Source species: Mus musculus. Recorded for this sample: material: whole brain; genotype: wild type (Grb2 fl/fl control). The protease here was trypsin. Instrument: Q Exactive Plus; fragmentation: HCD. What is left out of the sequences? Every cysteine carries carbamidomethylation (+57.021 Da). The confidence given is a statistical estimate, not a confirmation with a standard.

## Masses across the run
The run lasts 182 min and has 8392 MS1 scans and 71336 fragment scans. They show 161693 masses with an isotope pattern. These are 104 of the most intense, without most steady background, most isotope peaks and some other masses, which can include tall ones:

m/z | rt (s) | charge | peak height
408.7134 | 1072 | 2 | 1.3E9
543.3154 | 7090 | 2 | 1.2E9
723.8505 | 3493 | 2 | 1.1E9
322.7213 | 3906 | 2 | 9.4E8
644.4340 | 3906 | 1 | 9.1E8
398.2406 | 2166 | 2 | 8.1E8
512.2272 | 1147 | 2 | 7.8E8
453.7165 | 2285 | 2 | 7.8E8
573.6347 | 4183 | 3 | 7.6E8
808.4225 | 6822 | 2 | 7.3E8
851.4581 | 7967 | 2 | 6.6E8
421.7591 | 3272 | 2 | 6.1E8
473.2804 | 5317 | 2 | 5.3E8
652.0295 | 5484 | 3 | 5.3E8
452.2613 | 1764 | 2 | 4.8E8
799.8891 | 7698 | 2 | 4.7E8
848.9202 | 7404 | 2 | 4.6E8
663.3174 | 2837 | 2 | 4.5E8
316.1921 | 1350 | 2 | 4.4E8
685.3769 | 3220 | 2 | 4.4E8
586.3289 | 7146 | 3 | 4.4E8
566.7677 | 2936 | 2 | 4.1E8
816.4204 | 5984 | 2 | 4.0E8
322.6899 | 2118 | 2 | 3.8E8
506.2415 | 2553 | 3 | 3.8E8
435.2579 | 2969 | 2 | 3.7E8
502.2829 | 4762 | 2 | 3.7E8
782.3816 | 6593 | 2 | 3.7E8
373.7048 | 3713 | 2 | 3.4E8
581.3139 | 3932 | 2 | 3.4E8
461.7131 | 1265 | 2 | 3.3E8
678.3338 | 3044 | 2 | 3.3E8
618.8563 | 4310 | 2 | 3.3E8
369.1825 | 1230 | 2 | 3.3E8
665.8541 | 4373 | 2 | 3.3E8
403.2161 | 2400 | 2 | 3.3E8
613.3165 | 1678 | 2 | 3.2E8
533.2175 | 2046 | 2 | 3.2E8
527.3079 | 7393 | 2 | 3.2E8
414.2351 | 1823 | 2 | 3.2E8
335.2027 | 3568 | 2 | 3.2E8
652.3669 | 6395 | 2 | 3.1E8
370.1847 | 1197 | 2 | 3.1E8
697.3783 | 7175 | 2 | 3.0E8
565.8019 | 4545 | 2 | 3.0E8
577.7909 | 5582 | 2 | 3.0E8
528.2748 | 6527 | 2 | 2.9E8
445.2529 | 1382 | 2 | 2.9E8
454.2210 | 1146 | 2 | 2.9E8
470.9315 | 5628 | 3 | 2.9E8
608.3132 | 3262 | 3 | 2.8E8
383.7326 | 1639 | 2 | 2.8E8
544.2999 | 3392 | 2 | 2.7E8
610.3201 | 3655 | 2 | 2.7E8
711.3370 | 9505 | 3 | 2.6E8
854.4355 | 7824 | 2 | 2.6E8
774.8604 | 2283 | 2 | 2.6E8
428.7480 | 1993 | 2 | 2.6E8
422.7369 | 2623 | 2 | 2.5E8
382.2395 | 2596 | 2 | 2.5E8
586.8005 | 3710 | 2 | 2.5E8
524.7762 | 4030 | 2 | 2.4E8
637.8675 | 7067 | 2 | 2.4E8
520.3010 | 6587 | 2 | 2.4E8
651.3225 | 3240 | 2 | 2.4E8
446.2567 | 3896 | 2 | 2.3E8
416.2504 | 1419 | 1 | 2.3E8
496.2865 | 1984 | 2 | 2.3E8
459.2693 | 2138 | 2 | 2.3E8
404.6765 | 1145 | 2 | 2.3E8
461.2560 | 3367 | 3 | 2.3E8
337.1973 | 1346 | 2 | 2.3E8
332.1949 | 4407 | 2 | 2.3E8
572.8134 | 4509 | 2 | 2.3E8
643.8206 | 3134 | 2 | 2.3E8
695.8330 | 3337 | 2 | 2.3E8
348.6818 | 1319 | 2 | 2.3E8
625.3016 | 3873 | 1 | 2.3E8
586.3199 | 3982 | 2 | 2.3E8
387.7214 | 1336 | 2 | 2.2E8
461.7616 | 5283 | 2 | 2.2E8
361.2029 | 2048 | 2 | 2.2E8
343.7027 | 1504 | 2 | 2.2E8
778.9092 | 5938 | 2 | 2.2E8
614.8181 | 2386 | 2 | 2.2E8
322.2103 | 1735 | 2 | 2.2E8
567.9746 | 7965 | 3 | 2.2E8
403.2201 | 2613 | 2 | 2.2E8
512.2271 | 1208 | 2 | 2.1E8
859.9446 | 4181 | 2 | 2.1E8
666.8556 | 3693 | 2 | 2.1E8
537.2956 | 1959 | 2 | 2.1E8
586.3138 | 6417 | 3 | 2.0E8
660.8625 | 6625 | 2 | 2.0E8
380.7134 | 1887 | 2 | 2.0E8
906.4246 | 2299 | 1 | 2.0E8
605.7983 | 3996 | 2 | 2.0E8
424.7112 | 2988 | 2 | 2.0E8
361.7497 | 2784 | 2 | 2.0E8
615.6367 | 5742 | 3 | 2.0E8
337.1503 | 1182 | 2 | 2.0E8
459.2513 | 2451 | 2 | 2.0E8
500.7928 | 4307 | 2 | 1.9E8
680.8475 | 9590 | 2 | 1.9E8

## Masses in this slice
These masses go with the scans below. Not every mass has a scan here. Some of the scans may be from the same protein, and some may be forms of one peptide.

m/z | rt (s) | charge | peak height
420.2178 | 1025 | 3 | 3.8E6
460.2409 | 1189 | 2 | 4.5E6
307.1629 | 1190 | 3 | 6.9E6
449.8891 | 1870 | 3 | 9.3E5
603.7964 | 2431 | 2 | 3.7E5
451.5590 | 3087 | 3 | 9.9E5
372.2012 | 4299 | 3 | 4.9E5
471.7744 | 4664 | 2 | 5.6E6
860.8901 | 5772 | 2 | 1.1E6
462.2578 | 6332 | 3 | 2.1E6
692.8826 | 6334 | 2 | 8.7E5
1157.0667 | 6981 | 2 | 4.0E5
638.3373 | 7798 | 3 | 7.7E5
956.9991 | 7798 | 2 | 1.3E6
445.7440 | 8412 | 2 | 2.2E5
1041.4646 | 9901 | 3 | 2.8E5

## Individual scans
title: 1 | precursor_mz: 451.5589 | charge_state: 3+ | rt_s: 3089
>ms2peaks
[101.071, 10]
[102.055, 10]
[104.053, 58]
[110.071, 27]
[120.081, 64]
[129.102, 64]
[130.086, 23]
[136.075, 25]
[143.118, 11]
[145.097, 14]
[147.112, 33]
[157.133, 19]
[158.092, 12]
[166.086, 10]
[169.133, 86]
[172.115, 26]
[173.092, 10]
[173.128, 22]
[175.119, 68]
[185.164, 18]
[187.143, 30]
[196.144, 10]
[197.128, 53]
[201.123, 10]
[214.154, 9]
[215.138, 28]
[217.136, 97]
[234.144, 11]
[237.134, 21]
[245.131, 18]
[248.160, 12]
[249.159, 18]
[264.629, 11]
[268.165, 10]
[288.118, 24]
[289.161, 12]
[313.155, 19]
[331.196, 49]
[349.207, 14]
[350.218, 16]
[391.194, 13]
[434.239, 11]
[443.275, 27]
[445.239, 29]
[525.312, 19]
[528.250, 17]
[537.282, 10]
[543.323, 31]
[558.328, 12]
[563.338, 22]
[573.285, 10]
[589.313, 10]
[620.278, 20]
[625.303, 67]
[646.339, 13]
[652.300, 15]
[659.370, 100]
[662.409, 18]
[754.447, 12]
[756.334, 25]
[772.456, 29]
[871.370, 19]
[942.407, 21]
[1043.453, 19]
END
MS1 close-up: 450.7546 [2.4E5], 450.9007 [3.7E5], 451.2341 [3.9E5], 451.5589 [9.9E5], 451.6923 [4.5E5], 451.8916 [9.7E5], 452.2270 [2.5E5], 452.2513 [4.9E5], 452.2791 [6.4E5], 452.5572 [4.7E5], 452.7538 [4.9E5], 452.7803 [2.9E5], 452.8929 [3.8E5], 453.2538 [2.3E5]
What it could be:
#1 PVLTADMPHSER (almost certain)
Peak labels: 175.12 -> y1; 391.19 -> y3; 528.25 -> y4; 264.63 -> y4²⁺; 625.30 -> y5; 313.16 -> y5²⁺; 871.37 -> y7; 942.41 -> y8; 1043.45 -> y9; 197.13 -> b2; 158.09 -> y1-NH3; 169.13 -> a2; 288.12 -> TAD internal; 102.06 -> E immonium; 104.05 -> M immonium; 110.07 -> H immonium

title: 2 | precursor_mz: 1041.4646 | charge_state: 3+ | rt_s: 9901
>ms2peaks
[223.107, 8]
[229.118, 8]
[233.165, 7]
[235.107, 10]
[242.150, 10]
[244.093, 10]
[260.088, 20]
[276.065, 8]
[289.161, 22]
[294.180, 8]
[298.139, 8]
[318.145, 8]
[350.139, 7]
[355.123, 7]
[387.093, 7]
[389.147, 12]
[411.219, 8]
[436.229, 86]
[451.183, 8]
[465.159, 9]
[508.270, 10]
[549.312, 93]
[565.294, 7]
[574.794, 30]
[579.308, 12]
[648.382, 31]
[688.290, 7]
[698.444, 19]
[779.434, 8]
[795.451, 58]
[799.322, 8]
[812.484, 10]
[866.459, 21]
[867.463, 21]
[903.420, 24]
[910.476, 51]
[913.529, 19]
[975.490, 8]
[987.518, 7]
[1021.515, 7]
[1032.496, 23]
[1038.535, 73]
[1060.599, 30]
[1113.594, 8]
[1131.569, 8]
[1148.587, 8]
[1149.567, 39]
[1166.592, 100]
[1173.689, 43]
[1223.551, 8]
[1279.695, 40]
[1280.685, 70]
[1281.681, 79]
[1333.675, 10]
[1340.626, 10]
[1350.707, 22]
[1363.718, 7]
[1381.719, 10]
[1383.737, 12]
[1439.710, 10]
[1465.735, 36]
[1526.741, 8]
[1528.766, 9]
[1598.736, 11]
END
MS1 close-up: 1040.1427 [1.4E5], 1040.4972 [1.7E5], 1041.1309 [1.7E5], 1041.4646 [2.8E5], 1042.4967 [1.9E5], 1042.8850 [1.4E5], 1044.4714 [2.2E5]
What it could be:
#1 DSSQSEN[Deamidated]DYLQDCLDAIQQDFVIFNR isolated at M+1 (about even)
#2 DSSQSENDYLQDCLDAIQQDFVIFNR isolated at M+2 (less likely)
#3 DSSQSENDYLQ[Deamidated]DCLDAIQQDFVIFNR isolated at M+1 (less likely)
#4 DSSQ[Deamidated]SENDYLQDCLDAIQQDFVIFNR isolated at M+1 (less likely)
Peak labels (top candidate): 289.16 -> y2; 436.23 -> y3; 549.31 -> y4; 648.38 -> y5; 795.45 -> y6; 910.48 -> y7; 1038.54 -> y8; 1166.59 -> y9; 1350.71 -> y11; 1465.74 -> y12; 1021.52 -> y8-NH3; 1148.59 -> y9-H2O; 1149.57 -> y9-NH3; 574.79 -> y9-H2O²⁺; 1333.68 -> y11-NH3; 229.12 -> LD internal; 242.15 -> LQ internal; 244.09 -> QD internal; 276.07 -> DC internal; 389.15 -> DCL internal

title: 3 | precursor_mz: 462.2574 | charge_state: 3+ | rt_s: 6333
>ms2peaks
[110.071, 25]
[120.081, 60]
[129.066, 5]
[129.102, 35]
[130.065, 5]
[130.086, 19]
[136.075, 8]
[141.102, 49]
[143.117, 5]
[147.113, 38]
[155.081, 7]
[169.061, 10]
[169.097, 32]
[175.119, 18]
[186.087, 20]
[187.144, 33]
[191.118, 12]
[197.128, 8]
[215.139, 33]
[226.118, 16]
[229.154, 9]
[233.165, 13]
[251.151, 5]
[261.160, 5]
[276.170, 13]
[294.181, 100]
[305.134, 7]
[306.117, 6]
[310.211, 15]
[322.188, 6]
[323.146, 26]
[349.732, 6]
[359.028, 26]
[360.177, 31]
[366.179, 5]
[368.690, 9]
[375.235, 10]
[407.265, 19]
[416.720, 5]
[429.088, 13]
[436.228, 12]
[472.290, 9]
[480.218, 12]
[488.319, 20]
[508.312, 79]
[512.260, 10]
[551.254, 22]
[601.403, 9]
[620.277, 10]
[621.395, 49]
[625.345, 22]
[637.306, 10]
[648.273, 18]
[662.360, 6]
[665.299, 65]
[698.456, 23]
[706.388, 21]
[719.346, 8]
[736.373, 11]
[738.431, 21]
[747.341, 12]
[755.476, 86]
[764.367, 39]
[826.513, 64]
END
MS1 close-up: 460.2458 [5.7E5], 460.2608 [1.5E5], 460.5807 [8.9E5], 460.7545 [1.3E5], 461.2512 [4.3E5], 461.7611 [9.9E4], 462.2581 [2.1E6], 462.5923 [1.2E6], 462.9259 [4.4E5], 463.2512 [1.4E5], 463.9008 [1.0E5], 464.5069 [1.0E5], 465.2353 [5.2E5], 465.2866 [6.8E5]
What it could be:
#1 ANHLDNVITIFK (almost certain)
Peak labels: 147.11 -> y1; 294.18 -> y2; 407.27 -> y3; 508.31 -> y4; 621.40 -> y5; 186.09 -> b2; 323.15 -> b3; 436.23 -> b4; 551.25 -> b5; 665.30 -> b6; 764.37 -> b7; 129.10 -> y1-H2O; 130.09 -> y1-NH3; 276.17 -> y2-H2O; 169.06 -> b2-NH3; 305.13 -> b3-H2O; 306.12 -> b3-NH3; 648.27 -> b6-NH3; 747.34 -> b7-NH3; 637.31 -> a6; 736.37 -> a7; 187.14 -> IT-CO internal; 197.13 -> IT-H2O internal; 215.14 -> IT internal; 233.17 -> IF-CO internal; 251.15 -> HL internal; 261.16 -> IF internal; 366.18 -> HLD internal; 480.22 -> NHLD internal; 110.07 -> H immonium; 120.08 -> F immonium

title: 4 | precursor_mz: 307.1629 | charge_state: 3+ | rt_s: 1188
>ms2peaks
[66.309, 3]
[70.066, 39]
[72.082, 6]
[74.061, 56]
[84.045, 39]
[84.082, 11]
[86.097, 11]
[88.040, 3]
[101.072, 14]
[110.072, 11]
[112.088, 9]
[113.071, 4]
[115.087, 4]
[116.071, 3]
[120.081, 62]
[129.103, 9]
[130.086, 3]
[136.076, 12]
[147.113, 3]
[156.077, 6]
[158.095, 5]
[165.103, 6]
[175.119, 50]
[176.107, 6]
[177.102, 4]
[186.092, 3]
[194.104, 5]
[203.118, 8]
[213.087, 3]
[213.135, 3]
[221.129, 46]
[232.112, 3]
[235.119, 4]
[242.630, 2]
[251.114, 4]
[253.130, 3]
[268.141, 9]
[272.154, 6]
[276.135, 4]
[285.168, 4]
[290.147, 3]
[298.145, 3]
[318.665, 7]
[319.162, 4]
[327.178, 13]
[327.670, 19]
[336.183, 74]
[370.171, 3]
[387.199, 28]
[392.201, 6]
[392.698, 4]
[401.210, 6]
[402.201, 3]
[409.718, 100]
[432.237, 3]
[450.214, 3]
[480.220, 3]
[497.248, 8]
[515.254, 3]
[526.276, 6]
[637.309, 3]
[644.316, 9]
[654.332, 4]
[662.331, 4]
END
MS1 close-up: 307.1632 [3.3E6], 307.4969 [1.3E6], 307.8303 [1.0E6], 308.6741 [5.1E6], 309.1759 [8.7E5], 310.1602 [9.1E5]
What it could be:
#1 TFQRPDR (almost certain)
Peak labels: 175.12 -> y1; 290.15 -> y2; 387.20 -> y3; 194.10 -> y3²⁺; 272.15 -> y4²⁺; 336.18 -> y5²⁺; 409.72 -> y6²⁺; 158.10 -> y1-NH3; 370.17 -> y3-NH3; 526.28 -> y4-NH3; 654.33 -> y5-NH3; 327.18 -> y5-H2O²⁺; 327.67 -> y5-NH3²⁺; 74.06 -> a1; 221.13 -> a2; 213.09 -> PD internal; 276.14 -> FQ internal; 285.17 -> QR internal; 432.24 -> FQR internal; 497.25 -> QRPD internal; 70.07 -> P immonium; 84.05 -> Q-NH3 immonium; 88.04 -> D immonium; 101.07 -> Q immonium; 112.09 -> R-NH3 immonium; 120.08 -> F immonium

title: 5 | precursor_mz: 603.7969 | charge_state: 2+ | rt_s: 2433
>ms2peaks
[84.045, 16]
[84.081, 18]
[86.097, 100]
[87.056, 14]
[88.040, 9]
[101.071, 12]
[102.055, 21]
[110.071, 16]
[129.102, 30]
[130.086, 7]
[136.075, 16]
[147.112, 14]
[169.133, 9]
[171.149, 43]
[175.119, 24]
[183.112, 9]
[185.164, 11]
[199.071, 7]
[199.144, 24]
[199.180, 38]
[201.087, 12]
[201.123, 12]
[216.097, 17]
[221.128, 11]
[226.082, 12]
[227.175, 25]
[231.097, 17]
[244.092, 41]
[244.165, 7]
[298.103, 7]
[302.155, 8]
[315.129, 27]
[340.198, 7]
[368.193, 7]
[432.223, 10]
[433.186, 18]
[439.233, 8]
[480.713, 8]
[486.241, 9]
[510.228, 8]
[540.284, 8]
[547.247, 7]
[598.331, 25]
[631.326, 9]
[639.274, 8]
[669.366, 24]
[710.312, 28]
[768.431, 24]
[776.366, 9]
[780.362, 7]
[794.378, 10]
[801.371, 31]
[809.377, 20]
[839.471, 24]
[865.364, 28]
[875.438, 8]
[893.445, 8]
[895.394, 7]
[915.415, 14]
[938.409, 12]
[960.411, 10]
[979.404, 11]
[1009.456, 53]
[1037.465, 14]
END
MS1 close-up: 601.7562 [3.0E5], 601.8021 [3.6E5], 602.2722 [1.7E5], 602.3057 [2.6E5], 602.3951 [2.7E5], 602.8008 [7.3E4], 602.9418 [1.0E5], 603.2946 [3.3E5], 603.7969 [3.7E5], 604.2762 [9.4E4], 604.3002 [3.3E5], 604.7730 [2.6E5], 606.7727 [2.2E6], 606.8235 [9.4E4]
What it could be:
#1 LLNPEEM[Oxidation]TSR isolated at M+1 (more likely than not)
Peak labels: 175.12 -> y1; 510.23 -> y4; 639.27 -> y5; 865.36 -> y7; 433.19 -> y7²⁺; 979.40 -> y8; 227.18 -> b2; 801.37 -> y7-CH4SO; 915.42 -> y8-CH4SO; 199.18 -> a2; 84.05 -> E-H2O immonium; 86.10 -> L/I immonium; 87.06 -> N immonium; 102.06 -> E immonium

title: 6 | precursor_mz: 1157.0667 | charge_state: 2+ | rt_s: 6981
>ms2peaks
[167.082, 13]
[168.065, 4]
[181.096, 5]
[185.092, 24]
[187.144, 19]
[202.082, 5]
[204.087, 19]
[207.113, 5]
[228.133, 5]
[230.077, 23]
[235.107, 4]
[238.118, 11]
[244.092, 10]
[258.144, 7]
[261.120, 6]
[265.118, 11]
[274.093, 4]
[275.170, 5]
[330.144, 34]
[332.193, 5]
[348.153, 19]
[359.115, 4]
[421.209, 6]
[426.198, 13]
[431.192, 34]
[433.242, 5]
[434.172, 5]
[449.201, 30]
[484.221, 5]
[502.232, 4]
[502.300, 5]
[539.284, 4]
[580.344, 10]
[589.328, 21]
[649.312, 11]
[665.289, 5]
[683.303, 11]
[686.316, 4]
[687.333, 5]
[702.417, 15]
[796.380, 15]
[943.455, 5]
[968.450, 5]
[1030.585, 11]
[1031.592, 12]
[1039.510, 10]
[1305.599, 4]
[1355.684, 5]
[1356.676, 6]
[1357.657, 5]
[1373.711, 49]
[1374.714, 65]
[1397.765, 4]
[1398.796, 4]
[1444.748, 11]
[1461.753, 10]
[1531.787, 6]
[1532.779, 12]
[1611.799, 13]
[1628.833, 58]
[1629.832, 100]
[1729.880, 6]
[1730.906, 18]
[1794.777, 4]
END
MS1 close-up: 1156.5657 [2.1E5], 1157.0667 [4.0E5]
What it could be: none found

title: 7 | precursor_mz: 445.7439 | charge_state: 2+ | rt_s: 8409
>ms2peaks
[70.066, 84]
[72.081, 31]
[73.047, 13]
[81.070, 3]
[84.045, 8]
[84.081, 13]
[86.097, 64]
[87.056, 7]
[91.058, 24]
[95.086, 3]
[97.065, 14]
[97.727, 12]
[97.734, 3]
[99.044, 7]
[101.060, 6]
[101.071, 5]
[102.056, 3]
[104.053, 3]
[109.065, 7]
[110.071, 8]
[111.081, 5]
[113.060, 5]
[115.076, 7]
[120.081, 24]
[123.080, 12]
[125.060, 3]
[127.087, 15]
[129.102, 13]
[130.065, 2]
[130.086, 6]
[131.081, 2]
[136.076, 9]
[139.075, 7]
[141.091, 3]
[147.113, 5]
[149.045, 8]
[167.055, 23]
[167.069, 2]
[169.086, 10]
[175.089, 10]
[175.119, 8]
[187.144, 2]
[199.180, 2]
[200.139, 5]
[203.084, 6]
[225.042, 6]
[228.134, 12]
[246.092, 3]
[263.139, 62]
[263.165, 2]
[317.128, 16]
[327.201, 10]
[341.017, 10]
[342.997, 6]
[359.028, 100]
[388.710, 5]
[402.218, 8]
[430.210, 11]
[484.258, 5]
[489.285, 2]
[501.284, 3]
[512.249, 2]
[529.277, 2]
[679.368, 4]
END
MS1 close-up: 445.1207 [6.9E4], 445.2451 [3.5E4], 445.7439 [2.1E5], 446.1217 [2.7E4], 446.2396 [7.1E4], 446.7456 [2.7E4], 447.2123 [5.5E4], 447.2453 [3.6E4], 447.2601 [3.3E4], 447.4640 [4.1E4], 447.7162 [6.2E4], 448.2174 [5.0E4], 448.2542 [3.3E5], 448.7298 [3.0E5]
What it could be:
#1 AMNIVVPF (highly likely)
Peak labels: 263.14 -> y2; 203.08 -> b2; 317.13 -> b3; 430.21 -> b4; 529.28 -> b5; 512.25 -> b5-NH3; 175.09 -> a2; 402.22 -> a4; 501.28 -> a5; 200.14 -> NI-CO internal; 228.13 -> NI internal; 246.09 -> MN internal; 327.20 -> NIV internal; 70.07 -> P immonium; 72.08 -> V immonium; 86.10 -> L/I immonium; 87.06 -> N immonium; 104.05 -> M immonium; 120.08 -> F immonium

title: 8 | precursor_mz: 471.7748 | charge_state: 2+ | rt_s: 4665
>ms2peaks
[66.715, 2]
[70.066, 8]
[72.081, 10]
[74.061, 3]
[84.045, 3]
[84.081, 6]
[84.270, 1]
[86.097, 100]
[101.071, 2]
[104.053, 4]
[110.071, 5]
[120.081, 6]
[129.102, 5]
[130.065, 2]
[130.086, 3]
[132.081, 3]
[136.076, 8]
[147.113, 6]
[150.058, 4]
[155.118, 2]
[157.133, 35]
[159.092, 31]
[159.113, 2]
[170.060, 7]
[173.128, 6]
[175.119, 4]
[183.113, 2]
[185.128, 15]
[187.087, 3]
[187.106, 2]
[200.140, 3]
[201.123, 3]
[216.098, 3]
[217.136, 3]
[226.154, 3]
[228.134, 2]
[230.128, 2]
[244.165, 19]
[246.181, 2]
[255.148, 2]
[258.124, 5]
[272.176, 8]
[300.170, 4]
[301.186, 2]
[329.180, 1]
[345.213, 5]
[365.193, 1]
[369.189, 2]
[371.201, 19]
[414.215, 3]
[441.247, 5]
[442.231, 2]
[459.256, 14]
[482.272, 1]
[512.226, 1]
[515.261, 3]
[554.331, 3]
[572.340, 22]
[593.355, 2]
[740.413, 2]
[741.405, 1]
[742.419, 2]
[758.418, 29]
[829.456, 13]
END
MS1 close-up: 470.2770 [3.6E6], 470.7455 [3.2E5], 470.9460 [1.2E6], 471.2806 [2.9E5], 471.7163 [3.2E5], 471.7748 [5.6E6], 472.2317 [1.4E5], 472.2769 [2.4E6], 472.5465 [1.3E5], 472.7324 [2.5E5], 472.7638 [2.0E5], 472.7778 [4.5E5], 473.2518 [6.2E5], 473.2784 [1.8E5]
What it could be:
#1 LAWINTPK (almost certain)
Peak labels: 147.11 -> y1; 244.17 -> y2; 345.21 -> y3; 459.26 -> y4; 230.13 -> y4²⁺; 572.34 -> y5; 758.42 -> y6; 829.46 -> y7; 185.13 -> b2; 129.10 -> y1-H2O; 130.09 -> y1-NH3; 226.15 -> y2-H2O; 441.25 -> y4-H2O; 442.23 -> y4-NH3; 554.33 -> y5-H2O; 740.41 -> y6-H2O; 157.13 -> a2; 200.14 -> IN-CO internal; 216.10 -> NT internal; 228.13 -> IN internal; 258.12 -> AW internal; 272.18 -> WI-CO internal; 300.17 -> WI internal; 329.18 -> INT internal; 414.22 -> WIN internal; 515.26 -> WINT internal; 70.07 -> P immonium; 74.06 -> T immonium; 84.08 -> K-NH3 immonium; 86.10 -> L/I immonium; 159.09 -> W immonium

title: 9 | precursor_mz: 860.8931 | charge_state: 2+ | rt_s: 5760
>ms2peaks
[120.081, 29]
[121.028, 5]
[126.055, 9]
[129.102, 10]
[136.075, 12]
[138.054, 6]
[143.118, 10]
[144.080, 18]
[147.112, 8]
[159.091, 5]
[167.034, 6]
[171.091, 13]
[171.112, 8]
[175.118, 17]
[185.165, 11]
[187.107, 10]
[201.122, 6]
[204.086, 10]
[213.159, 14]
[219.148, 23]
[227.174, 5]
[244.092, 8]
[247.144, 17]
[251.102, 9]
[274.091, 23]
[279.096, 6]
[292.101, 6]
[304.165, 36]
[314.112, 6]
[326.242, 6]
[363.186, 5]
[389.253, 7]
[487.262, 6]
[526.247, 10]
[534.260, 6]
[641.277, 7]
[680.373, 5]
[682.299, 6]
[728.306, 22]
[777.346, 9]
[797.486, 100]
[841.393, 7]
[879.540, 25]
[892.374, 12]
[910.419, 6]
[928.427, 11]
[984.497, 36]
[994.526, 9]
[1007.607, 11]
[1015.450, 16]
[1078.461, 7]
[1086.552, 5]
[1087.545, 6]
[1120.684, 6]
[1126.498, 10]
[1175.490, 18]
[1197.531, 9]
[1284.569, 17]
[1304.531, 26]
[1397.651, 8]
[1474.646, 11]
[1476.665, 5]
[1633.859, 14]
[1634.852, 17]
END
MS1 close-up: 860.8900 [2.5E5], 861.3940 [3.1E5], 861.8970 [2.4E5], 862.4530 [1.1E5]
What it could be:
#1 VFGIECSSISDYSEK (almost certain)
Peak labels: 147.11 -> y1; 363.19 -> y3; 526.25 -> y4; 641.28 -> y5; 728.31 -> y6; 841.39 -> y7; 928.43 -> y8; 1015.45 -> y9; 1175.49 -> y10; 1304.53 -> y11; 1474.65 -> y13; 247.14 -> b2; 304.17 -> b3; 129.10 -> y1-H2O; 910.42 -> y8-H2O; 219.15 -> a2; 120.08 -> F immonium; 136.08 -> Y immonium

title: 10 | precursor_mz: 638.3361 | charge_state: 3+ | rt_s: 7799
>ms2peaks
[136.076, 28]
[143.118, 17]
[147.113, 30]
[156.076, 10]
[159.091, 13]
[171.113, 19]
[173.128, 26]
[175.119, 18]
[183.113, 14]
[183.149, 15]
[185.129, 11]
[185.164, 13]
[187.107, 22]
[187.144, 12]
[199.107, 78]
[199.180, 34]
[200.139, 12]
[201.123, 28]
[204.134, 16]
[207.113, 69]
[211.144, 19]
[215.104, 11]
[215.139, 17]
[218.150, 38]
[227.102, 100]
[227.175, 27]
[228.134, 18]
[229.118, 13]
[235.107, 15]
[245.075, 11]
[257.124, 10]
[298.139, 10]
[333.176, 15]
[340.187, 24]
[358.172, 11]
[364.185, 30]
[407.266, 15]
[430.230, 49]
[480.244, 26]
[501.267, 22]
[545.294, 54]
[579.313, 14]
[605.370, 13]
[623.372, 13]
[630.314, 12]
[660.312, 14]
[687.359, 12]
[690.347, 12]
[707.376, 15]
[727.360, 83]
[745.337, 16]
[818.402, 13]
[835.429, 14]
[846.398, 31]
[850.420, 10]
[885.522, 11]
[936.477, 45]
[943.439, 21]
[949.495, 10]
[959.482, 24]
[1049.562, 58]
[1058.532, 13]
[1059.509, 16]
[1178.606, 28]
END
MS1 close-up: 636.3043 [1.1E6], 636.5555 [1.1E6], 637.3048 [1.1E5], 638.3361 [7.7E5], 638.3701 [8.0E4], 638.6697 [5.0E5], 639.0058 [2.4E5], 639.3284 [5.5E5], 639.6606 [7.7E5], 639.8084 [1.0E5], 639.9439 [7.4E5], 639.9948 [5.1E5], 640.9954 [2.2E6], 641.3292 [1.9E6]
What it could be:
#1 SFPTPLLTLSEPEAPEGK (almost certain)
Peak labels: 147.11 -> y1; 204.13 -> y2; 333.18 -> y3; 430.23 -> y4; 501.27 -> y5; 630.31 -> y6; 727.36 -> y7; 364.19 -> y7²⁺; 943.44 -> y9; 235.11 -> b2; 187.11 -> y2-NH3; 207.11 -> a2; 298.14 -> PEA internal; 623.37 -> PTPLLT internal

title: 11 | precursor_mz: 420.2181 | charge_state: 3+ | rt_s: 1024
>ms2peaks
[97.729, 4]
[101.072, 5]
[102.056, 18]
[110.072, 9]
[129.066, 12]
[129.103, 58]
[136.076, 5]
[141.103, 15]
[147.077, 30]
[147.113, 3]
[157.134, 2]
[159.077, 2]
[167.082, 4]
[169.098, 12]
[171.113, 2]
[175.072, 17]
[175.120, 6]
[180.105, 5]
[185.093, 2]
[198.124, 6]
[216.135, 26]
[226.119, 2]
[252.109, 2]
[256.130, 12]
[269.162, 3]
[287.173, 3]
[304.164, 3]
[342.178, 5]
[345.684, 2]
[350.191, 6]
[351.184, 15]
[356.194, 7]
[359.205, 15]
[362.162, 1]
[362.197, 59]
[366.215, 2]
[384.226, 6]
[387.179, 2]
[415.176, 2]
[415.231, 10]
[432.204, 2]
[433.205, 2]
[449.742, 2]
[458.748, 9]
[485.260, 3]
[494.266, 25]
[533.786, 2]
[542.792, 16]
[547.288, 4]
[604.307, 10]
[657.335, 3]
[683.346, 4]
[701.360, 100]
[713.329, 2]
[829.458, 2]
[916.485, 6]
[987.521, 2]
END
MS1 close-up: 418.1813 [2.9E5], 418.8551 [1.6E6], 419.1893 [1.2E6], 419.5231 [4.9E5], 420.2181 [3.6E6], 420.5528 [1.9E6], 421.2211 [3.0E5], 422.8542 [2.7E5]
What it could be:
#1 SSPASKPGSTPSR (almost certain)
Peak labels: 175.12 -> y1; 359.21 -> y3; 180.11 -> y3²⁺; 547.29 -> y5; 604.31 -> y6; 701.36 -> y7; 351.18 -> y7²⁺; 829.46 -> y8; 415.23 -> y8²⁺; 916.49 -> y9; 458.75 -> y9²⁺; 987.52 -> y10; 494.27 -> y10²⁺; 542.79 -> y11²⁺; 362.20 -> y11³⁺; 175.07 -> b2; 342.18 -> y3-NH3; 683.35 -> y7-H2O; 449.74 -> y9-H2O²⁺; 485.26 -> y10-H2O²⁺; 533.79 -> y11-H2O²⁺; 147.08 -> a2; 141.10 -> PA-CO internal; 159.08 -> AS internal; 167.08 -> SP-H2O internal; 169.10 -> PA internal; 185.09 -> SP internal; 198.12 -> SK-H2O internal; 216.14 -> SK internal; 256.13 -> SPA internal; 269.16 -> ASK-H2O internal; 287.17 -> ASK internal; 384.23 -> PASK internal

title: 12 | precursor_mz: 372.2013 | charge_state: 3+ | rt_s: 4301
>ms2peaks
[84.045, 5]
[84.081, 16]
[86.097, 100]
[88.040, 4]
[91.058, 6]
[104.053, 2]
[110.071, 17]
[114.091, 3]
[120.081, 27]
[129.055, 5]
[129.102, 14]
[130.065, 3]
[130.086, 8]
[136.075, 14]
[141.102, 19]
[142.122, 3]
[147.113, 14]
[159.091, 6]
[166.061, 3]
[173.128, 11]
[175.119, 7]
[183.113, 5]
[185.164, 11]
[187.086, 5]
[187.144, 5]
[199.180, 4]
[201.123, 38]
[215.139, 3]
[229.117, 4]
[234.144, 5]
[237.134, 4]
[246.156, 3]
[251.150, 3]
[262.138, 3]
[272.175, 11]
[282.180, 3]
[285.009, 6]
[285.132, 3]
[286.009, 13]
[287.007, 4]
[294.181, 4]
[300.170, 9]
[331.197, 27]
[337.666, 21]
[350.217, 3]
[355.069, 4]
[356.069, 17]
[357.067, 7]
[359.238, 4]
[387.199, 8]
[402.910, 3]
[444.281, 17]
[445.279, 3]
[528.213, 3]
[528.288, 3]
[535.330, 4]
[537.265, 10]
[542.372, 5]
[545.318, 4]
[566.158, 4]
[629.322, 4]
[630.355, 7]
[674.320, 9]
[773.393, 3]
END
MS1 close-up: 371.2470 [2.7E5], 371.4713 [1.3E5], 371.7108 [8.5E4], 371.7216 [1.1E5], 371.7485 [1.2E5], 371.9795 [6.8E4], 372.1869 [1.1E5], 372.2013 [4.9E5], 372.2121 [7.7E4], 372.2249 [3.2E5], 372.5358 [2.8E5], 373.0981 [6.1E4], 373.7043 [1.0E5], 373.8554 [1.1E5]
What it could be:
#1 DLIVHFQDK (almost certain)
Peak labels: 147.11 -> y1; 262.14 -> y2; 537.27 -> y4; 674.32 -> y5; 337.67 -> y5²⁺; 773.39 -> y6; 387.20 -> y6²⁺; 229.12 -> b2; 129.10 -> y1-H2O; 130.09 -> y1-NH3; 187.09 -> y3-NH3²⁺; 88.04 -> a1; 201.12 -> a2; 237.13 -> VH internal; 285.13 -> HF internal; 350.22 -> IVH internal; 84.05 -> Q-NH3 immonium; 84.08 -> K-NH3 immonium; 86.10 -> L/I immonium; 110.07 -> H immonium; 120.08 -> F immonium

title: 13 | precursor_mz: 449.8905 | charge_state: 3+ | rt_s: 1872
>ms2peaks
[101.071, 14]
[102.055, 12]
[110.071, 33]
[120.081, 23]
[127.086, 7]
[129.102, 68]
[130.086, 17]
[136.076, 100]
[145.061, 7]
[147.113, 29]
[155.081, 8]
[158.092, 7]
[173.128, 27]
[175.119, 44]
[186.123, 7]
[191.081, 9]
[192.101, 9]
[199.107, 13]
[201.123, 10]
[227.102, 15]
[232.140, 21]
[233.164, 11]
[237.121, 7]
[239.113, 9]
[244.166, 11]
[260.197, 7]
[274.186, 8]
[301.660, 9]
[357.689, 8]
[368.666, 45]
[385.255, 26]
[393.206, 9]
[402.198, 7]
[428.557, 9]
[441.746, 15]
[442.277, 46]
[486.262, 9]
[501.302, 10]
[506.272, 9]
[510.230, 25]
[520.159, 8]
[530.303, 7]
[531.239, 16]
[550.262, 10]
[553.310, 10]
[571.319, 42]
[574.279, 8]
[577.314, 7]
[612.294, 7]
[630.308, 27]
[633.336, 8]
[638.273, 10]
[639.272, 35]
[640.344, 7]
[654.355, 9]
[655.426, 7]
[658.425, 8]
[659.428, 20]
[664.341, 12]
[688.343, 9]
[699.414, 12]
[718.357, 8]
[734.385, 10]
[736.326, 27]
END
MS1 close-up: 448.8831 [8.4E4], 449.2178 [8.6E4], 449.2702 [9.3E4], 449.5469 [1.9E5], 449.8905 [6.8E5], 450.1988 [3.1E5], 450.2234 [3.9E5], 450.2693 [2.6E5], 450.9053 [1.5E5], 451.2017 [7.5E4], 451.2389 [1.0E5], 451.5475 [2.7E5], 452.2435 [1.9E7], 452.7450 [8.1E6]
What it could be:
#1 SGKEEVM[Oxidation]EGPLR (almost certain)
Peak labels: 175.12 -> y1; 385.26 -> y3; 442.28 -> y4; 571.32 -> y5; 718.36 -> y6; 145.06 -> b2; 402.20 -> b4; 531.24 -> b5; 630.31 -> b6; 158.09 -> y1-NH3; 553.31 -> y5-H2O; 654.36 -> y6-CH4SO; 612.29 -> b6-H2O; 428.56 -> parent-CH4SO³⁺; 102.06 -> E immonium

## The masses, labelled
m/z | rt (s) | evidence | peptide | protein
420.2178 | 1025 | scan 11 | SSPASKPGSTPSR | Mapre2
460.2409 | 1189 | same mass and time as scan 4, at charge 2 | TFQRPDR | Icam5
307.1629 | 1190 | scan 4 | TFQRPDR | Icam5
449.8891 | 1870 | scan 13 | SGKEEVM[Oxidation]EGPLR | Icam5
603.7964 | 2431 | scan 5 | LLNPEEM[Oxidation]TSR isolated at M+1 (uncertain) | Prmt8, if the peptide is right
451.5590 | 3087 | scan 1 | PVLTADMPHSER | Akap12
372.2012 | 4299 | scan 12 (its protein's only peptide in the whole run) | DLIVHFQDK | Vps8 (rests on one peptide)
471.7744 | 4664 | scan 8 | LAWINTPK | Prdx1
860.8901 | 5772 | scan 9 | VFGIECSSISDYSEK | Prmt8
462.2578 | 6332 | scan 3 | ANHLDNVITIFK | Prmt8
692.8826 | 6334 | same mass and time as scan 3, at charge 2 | ANHLDNVITIFK | Prmt8
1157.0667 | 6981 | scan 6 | unknown | -
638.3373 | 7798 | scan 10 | SFPTPLLTLSEPEAPEGK | Icam5
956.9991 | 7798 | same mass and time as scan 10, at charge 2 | SFPTPLLTLSEPEAPEGK | Icam5
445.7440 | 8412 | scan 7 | AMNIVVPF | Abcb7
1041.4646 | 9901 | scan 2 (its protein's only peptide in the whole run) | DSSQSEN[Deamidated]DYLQDCLDAIQQDFVIFNR isolated at M+1 (uncertain) | Stk32c (rests on one peptide)

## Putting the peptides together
- Scans 3 and 9: 2 peptides of Protein arginine N-methyltransferase 8 (Prmt8, Q6PAK3). These scans cover residues 137-151 and 155-166 of its 394 residues. Scan 5 may belong here too.
- Scans 4, 10 and 13: 3 peptides of Intercellular adhesion molecule 5 (Icam5, Q60625). These scans cover residues 116-122, 321-338 and 529-540 of its 917 residues.